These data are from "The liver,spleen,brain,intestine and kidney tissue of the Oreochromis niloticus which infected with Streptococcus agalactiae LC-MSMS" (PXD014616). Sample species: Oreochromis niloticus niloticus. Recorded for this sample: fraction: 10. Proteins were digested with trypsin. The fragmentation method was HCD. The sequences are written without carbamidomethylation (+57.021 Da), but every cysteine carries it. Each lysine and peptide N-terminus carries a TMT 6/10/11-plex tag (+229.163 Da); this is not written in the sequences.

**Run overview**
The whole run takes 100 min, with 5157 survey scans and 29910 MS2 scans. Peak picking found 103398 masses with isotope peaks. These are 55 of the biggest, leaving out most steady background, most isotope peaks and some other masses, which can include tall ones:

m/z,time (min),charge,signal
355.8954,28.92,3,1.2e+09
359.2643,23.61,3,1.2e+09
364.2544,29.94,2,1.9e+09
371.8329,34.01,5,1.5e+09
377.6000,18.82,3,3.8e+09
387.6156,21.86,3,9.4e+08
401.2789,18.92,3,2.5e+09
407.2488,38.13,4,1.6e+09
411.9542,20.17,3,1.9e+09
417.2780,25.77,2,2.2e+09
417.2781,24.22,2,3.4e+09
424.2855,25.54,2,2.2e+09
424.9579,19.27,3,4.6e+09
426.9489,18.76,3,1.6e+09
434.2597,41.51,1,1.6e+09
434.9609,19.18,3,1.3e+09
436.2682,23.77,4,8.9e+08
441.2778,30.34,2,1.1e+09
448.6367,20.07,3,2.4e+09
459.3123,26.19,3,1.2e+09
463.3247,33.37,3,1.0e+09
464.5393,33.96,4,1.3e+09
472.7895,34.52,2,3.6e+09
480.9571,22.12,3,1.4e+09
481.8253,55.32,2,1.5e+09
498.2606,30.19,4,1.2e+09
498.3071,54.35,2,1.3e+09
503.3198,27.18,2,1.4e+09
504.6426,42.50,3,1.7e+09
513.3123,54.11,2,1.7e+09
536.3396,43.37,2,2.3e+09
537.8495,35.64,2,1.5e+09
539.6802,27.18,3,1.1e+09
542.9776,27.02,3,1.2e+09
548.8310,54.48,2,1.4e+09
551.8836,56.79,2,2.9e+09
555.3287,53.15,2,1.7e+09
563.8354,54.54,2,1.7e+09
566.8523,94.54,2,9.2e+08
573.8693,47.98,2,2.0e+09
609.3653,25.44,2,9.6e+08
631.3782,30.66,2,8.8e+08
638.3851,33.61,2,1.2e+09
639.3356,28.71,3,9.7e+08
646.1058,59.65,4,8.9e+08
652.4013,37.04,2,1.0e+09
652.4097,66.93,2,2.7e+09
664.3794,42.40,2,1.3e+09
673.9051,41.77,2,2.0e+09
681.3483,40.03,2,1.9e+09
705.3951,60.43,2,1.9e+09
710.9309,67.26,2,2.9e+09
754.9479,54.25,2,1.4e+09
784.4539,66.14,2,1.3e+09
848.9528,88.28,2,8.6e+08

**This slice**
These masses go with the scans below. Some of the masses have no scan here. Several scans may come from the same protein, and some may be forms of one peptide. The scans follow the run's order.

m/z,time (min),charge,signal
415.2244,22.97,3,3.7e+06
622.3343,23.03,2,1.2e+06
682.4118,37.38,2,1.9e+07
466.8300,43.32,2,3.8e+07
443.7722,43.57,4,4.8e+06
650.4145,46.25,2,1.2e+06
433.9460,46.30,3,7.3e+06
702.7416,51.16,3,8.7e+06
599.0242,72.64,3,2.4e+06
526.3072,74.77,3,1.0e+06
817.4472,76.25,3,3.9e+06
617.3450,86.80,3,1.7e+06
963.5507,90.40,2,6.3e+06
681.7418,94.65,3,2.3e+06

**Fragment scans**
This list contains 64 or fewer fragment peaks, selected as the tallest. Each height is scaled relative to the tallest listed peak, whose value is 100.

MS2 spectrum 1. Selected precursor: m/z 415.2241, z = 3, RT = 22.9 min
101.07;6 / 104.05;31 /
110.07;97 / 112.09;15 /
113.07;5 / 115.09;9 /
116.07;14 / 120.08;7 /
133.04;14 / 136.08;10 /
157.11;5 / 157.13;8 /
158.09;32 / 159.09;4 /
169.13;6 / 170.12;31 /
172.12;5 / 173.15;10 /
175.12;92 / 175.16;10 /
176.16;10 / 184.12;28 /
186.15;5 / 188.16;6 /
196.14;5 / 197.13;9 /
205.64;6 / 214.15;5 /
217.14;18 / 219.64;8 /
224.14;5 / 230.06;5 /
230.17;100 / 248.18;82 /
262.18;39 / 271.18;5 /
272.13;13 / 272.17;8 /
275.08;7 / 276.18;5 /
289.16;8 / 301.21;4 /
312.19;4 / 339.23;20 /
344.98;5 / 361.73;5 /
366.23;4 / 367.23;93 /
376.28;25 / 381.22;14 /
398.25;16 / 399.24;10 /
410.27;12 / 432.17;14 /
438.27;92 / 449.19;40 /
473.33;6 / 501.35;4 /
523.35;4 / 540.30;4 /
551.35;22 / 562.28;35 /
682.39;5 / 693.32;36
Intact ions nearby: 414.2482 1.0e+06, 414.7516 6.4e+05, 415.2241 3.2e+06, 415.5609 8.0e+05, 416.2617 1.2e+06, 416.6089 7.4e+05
Possible peptides: {"HAIMICNR": "99%"}
What each peak is: 175.12: y1, 289.16: y2, 449.19: y3, 562.28: y4, 693.32: y5, 367.23: b1, 184.12: b1^2, 438.27: b2, 219.64: b2^2, 551.35: b3, 276.18: b3^2, 682.39: b4, 157.11: y1-H2O, 158.09: y1-NH3, 272.13: y2-NH3, 432.17: y3-NH3, 339.23: a1, 410.27: a2, 523.35: a3, 275.08: int. CN, 104.05: imm(M), 110.07: imm(H), 112.09: imm(R-NH3), 133.04: imm(C(cam)), 230.17: tag ion

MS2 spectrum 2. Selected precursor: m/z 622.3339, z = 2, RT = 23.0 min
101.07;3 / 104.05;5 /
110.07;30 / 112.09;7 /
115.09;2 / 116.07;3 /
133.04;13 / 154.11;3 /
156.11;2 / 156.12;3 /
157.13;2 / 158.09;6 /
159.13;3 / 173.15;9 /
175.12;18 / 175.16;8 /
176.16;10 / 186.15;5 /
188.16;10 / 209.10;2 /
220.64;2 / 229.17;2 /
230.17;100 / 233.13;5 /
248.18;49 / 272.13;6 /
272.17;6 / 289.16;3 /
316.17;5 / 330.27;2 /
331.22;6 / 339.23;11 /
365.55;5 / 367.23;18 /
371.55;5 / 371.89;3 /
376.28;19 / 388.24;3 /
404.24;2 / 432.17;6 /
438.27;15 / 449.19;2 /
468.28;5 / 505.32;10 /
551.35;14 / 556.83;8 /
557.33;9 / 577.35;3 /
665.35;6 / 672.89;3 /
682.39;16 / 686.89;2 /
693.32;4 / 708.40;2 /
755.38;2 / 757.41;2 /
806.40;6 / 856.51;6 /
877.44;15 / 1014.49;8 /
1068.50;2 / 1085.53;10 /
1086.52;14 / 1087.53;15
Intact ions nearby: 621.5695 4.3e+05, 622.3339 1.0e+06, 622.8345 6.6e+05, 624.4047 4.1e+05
Same neutral mass as scan 1, in a different charge state and at about the same time. Recurring here: scan 1's b1, b2, b3, b4, y1, y2, y3 and y5.
Possible peptides: {"HAIMICNR": "99%"}
What each peak is: 175.12: y1, 289.16: y2, 449.19: y3, 693.32: y5, 806.40: y6, 877.44: y7, 367.23: b1, 438.27: b2, 551.35: b3, 682.39: b4, 158.09: y1-NH3, 272.13: y2-NH3, 432.17: y3-NH3, 339.23: a1, 316.17: int. AIM, 104.05: imm(M), 110.07: imm(H), 112.09: imm(R-NH3), 133.04: imm(C(cam)), 230.17: tag ion

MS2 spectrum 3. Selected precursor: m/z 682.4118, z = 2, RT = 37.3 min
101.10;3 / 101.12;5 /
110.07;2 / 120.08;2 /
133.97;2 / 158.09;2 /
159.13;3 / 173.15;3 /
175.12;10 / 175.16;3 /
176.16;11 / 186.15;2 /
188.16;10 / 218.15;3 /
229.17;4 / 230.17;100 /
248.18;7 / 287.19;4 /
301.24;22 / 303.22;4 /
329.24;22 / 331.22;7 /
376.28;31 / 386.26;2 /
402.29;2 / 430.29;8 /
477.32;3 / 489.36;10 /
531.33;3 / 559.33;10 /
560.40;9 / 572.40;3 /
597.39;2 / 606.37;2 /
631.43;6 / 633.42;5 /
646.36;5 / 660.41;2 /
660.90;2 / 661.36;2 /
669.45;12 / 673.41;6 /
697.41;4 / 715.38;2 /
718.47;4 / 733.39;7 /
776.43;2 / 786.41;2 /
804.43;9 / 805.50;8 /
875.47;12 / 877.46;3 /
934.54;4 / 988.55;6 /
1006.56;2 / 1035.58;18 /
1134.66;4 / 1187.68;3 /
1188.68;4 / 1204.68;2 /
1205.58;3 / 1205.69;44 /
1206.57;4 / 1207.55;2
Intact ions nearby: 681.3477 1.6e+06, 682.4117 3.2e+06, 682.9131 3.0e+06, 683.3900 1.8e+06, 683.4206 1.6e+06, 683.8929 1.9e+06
Possible peptides: {"VTESSAALK": "99%"}
What each peak is: 376.28: y1, 489.36: y2, 560.40: y3, 631.43: y4, 718.47: y5, 805.50: y6, 934.54: y7, 1035.58: y8, 329.24: b1, 430.29: b2, 559.33: b3, 646.36: b4, 733.39: b5, 804.43: b6, 875.47: b7, 988.55: b8, 715.38: b5-H2O, 786.41: b6-H2O, 301.24: a1, 402.29: a2, 531.33: a3, 776.43: a6, 673.41: parent-H2O^2, 230.17: tag ion

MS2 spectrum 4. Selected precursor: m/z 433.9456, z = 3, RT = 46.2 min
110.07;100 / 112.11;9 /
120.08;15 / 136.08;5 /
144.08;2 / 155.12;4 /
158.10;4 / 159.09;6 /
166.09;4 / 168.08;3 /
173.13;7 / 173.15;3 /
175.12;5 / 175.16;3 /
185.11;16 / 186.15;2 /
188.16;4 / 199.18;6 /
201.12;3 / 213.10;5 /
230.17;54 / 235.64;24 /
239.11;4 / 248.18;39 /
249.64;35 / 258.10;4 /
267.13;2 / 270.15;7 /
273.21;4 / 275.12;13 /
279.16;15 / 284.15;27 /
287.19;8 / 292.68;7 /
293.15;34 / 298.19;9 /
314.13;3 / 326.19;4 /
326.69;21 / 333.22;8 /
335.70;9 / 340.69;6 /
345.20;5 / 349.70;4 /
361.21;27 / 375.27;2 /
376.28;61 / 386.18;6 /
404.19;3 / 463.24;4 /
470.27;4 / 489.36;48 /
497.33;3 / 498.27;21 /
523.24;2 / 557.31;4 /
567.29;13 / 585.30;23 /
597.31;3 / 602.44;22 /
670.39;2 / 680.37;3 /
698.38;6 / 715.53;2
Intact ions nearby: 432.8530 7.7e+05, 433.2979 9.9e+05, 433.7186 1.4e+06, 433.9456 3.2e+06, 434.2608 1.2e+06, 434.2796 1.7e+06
Possible peptides: {"MHSLLIK": "99%"}
What each peak is: 376.28: y1, 489.36: y2, 602.44: y3, 715.53: y4, 361.21: b1, 498.27: b2, 249.64: b2^2, 585.30: b3, 293.15: b3^2, 698.38: b4, 349.70: b4^2, 567.29: b3-H2O, 284.15: b3-H2O^2, 680.37: b4-H2O, 340.69: b4-H2O^2, 333.22: a1, 470.27: a2, 557.31: a3, 670.39: a4, 173.13: int. SL-CO, 201.12: int. SL, 110.07: imm(H), 230.17: tag ion

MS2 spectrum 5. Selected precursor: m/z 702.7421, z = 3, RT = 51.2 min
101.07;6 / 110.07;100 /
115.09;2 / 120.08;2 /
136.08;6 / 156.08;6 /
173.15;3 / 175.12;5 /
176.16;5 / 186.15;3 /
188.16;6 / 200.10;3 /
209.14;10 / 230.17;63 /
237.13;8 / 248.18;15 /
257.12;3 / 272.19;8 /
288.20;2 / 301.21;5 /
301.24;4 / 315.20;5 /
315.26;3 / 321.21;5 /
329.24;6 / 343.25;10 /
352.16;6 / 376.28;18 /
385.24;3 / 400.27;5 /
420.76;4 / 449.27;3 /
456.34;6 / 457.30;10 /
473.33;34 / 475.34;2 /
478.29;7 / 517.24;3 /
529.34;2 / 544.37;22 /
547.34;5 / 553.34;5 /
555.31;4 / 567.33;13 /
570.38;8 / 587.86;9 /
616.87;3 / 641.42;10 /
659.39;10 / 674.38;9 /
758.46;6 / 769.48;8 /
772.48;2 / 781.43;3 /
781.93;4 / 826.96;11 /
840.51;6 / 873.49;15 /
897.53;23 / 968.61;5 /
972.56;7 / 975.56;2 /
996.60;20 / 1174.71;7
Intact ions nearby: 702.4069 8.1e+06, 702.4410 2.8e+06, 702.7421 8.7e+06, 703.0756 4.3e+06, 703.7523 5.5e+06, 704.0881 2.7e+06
Possible peptides: {"VQIAQAGVHVDVDAPK picked at isotope +1": "99%"}
What each peak is: 376.28: y1, 473.33: y2, 544.37: y3, 659.39: y4, 758.46: y5, 873.49: y6, 972.56: y7, 555.31: y8^2, 329.24: b1, 457.30: b2, 570.38: b3, 641.42: b4, 769.48: b5, 840.51: b6, 897.53: b7, 996.60: b8, 567.33: b9^2, 616.87: b10^2, 674.38: b11^2, 781.43: b13^2, 301.24: a1, 968.61: a8, 200.10: int. AQ, 209.14: int. VH-CO, 237.13: int. VH, 257.12: int. QAG, 352.16: int. HVD, 101.07: imm(Q), 110.07: imm(H), 230.17: tag ion, 781.93: b13^2 isotope

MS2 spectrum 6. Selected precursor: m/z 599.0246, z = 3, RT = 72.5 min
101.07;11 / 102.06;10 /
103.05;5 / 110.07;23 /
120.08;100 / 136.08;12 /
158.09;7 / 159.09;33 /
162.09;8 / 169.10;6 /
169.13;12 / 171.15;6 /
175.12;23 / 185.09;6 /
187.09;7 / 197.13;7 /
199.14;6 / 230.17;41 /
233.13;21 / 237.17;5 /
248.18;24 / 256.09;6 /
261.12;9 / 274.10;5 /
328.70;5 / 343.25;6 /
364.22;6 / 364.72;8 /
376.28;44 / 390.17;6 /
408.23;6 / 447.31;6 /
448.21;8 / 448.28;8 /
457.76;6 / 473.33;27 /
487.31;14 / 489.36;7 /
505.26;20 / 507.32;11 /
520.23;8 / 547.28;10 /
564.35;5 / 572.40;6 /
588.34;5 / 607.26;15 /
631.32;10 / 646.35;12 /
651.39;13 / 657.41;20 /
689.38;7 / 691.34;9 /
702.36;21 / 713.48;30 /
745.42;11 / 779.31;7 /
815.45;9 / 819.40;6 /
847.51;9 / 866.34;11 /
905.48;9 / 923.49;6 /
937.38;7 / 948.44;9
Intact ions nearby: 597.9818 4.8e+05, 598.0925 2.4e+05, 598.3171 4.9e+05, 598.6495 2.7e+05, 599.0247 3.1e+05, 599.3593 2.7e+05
Possible peptides: unidentified
Several fragments fit a peptide of similar m/z: SGMWQEVVVVSADR/3 at m/z 597.98, with 175.12: y1, 448.21: y4, 505.26: b3, 547.28: y5, 646.35: y6, 691.34: b4, 745.42: y7, 819.40: b5, 948.44: b6

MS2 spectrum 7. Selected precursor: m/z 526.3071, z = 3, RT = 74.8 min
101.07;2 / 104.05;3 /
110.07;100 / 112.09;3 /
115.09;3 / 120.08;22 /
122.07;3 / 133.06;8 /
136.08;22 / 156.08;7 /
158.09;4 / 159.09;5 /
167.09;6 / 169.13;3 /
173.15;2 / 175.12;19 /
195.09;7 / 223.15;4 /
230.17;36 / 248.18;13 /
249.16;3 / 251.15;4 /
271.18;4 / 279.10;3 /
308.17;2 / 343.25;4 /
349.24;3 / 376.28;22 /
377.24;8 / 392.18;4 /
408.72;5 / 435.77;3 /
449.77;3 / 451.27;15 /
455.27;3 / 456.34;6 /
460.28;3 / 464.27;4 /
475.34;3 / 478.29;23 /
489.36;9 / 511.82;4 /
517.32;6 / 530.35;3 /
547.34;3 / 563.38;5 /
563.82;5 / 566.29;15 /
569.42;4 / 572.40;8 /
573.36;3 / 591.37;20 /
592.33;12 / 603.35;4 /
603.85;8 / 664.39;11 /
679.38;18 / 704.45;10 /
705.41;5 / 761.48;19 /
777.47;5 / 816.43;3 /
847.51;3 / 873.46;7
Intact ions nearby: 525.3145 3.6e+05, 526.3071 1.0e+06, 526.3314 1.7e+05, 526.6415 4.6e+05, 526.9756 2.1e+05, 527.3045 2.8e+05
Possible peptides: {"FTLLGHLDYIR": "99%"}
What each peak is: 175.12: y1, 451.27: y3, 566.29: y4, 679.38: y5, 816.43: y6, 408.72: y6^2, 873.46: y7, 377.24: b1, 478.29: b2, 591.37: b3, 704.45: b4, 761.48: b5, 449.77: b6^2, 563.82: b8^2, 158.09: y1-NH3, 271.18: y2-NH3, 592.33: y10-NH3^2, 460.28: b2-H2O, 573.36: b3-H2O, 349.24: a1, 563.38: a3, 167.09: int. GH-CO, 195.09: int. GH, 223.15: int. HL-CO, 251.15: int. HL, 279.10: int. DY, 308.17: int. LGH, 392.18: int. LDY, 110.07: imm(H), 112.09: imm(R-NH3), 120.08: imm(F), 136.08: imm(Y), 230.17: tag ion

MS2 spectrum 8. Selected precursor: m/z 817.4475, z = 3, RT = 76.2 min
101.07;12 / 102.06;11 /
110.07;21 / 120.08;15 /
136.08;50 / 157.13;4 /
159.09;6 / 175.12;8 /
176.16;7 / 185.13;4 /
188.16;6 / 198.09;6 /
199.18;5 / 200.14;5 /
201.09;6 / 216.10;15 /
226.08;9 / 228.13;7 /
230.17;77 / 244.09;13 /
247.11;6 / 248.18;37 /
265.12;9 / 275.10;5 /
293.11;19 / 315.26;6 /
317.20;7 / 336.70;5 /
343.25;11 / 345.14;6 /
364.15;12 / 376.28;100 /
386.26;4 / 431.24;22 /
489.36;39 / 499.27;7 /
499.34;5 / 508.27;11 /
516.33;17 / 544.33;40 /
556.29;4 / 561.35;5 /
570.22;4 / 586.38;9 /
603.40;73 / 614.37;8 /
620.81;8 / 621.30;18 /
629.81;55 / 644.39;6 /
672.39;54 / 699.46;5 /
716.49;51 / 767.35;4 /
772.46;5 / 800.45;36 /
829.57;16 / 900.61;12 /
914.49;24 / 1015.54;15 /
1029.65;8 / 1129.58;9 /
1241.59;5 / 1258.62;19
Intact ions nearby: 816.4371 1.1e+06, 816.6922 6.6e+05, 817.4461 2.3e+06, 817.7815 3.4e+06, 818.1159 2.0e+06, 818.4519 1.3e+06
Possible peptides: {"SNIQQNTNEYEALLNIK": "99%"}
What each peak is: 376.28: y1, 489.36: y2, 603.40: y3, 716.49: y4, 829.57: y5, 900.61: y6, 1029.65: y7, 317.20: b1, 431.24: b2, 544.33: b3, 672.39: b4, 800.45: b5, 914.49: b6, 1015.54: b7, 1129.58: b8, 1258.62: b9, 586.38: y3-NH3, 699.46: y4-NH3, 1241.59: b9-NH3, 516.33: a3, 644.39: a4, 772.46: a5, 157.13: int. AL-CO, 185.13: int. AL, 198.09: int. NT-H2O, 200.14: int. NI-CO, 201.09: int. EA, 216.10: int. NT, 226.08: int. NE-H2O, 228.13: int. NI, 244.09: int. NE, 265.12: int. EY-CO, 275.10: int. EY-H2O, 293.11: int. EY, 345.14: int. TNE, 364.15: int. YEA, 101.07: imm(Q), 102.06: imm(E), 136.08: imm(Y), 230.17: tag ion

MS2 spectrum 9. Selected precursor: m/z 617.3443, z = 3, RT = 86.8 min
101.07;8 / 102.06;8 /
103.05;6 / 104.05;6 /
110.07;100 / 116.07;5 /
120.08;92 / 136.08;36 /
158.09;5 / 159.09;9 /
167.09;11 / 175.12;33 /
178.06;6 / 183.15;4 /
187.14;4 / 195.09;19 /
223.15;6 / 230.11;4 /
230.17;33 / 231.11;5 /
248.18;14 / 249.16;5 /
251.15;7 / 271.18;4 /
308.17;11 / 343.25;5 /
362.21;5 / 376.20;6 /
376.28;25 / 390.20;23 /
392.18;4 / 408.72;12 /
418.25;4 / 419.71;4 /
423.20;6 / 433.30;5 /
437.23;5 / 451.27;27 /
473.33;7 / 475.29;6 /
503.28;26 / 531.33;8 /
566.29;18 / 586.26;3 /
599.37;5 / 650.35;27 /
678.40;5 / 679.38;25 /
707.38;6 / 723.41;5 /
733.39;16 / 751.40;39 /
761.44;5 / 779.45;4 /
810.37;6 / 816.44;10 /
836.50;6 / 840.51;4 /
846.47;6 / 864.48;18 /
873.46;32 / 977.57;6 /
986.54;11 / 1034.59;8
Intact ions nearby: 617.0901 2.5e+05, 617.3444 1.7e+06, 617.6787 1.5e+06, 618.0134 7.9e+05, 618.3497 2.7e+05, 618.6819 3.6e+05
Relative to scan 7, the neutral mass is about 273.11 Da heavier. The peaks in common include that scan's y1, y3, y4, y5, y6, y6^2 and y7. Shifted by that mass: scan 7's b1 to 650.35 (b3 here), b2 to 751.40 (b4 here), b3 to 864.48 (b5 here), b4 to 977.57 (b6 here), b5 to 1034.59 (b7 here).
Possible peptides: {"CLFTLLGHLDYIR": "99%"}
What each peak is: 175.12: y1, 451.27: y3, 566.29: y4, 679.38: y5, 816.44: y6, 408.72: y6^2, 873.46: y7, 437.23: y7^2, 986.54: y8, 390.20: b1, 503.28: b2, 650.35: b3, 751.40: b4, 864.48: b5, 977.57: b6, 1034.59: b7, 158.09: y1-NH3, 271.18: y2-NH3, 733.39: b4-H2O, 846.47: b5-H2O, 362.21: a1, 475.29: a2, 723.41: a4, 167.09: int. GH-CO, 195.09: int. GH, 223.15: int. HL-CO, 251.15: int. HL, 308.17: int. LGH, 392.18: int. LDY, 423.20: int. GHLD, 110.07: imm(H), 120.08: imm(F), 136.08: imm(Y), 230.17: tag ion

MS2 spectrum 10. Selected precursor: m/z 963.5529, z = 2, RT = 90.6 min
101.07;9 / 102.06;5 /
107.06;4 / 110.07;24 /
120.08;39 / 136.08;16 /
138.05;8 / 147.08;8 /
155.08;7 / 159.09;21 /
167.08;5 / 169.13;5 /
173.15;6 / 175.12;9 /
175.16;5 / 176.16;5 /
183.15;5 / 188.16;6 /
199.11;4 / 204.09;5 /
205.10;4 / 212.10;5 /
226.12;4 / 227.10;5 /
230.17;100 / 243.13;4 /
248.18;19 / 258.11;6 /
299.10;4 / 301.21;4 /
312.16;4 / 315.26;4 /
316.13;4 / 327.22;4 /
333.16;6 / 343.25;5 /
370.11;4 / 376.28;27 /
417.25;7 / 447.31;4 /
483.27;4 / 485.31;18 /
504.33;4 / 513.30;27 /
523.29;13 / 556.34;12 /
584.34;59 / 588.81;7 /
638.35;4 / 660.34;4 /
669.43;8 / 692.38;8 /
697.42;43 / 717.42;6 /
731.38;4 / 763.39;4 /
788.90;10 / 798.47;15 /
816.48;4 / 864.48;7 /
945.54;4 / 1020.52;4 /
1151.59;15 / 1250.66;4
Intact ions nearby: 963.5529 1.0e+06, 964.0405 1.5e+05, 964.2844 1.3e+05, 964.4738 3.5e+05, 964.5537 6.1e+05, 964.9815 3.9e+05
Possible peptides: no reliable match

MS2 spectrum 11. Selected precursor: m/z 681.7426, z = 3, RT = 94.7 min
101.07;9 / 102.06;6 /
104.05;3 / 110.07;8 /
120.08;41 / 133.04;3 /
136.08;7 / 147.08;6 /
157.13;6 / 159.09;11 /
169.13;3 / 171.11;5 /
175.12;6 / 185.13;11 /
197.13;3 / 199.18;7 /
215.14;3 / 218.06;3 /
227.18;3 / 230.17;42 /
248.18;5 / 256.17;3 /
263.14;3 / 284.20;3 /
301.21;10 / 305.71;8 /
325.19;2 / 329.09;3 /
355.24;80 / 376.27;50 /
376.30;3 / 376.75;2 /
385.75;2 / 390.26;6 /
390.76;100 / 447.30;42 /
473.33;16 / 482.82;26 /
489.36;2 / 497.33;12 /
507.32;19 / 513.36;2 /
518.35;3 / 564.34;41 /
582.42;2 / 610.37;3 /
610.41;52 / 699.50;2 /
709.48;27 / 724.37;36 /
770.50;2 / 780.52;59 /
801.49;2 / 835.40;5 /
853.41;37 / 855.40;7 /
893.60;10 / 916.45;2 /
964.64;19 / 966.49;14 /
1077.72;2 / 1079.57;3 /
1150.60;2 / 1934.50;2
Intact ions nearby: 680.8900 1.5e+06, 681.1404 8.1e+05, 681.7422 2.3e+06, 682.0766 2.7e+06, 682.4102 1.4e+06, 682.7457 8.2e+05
Possible peptides: {"APVLVALALIECGMK": "99%"}
What each peak is: 376.27: y1, 507.32: y2, 564.34: y3, 724.37: y4, 853.41: y5, 966.49: y6, 1079.57: y7, 301.21: b1, 497.33: b3, 610.41: b4, 709.48: b5, 780.52: b6, 893.60: b7, 964.64: b8, 1077.72: b9, 835.40: y5-H2O, 582.42: a4, 157.13: int. AL-CO, 169.13: int. PV-CO, 171.11: int. VA, 185.13: int. AL, 197.13: int. PV, 199.18: int. LI-CO, 218.06: int. CG, 227.18: int. LI, 256.17: int. ALA, 284.20: int. LVA, 102.06: imm(E), 104.05: imm(M), 133.04: imm(C(cam)), 230.17: tag ion

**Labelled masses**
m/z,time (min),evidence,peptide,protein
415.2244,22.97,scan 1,HAIMICNR,COPA
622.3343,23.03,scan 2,HAIMICNR,COPA
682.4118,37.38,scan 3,VTESSAALK,"Keratin 18a, tandem duplicate 2 (I3JRH4) (or a close relative)"
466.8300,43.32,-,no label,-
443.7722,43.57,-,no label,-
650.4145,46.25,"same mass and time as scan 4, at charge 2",MHSLLIK,COPA
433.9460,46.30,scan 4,MHSLLIK,COPA
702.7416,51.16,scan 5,VQIAQAGVHVDVDAPK picked at isotope +1,"Keratin 18a, tandem duplicate 2 (I3JRH4) (or a close relative)"
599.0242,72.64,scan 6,no label,-
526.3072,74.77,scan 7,FTLLGHLDYIR,COPA
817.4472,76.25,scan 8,SNIQQNTNEYEALLNIK,"Keratin 18a, tandem duplicate 2 (I3JRH4) (or a close relative)"
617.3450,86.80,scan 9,CLFTLLGHLDYIR,COPA
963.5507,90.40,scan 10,no label,-
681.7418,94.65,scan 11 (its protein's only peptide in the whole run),APVLVALALIECGMK,ptp4a2b (rests on one peptide)

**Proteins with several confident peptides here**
- Scans 1, 2, 4, 7 and 9: 4 peptides of Coatomer subunit alpha (COPA, I3KDA2). These scans cover residues 85-97, 432-438 and 509-516 of its 1222 residues.
- Scans 3, 5 and 8: 3 peptides of Keratin 18a, tandem duplicate 2 (LOC100692359, I3JRH4). These scans cover residues 228-243, 284-292 and 356-372 of its 436 residues.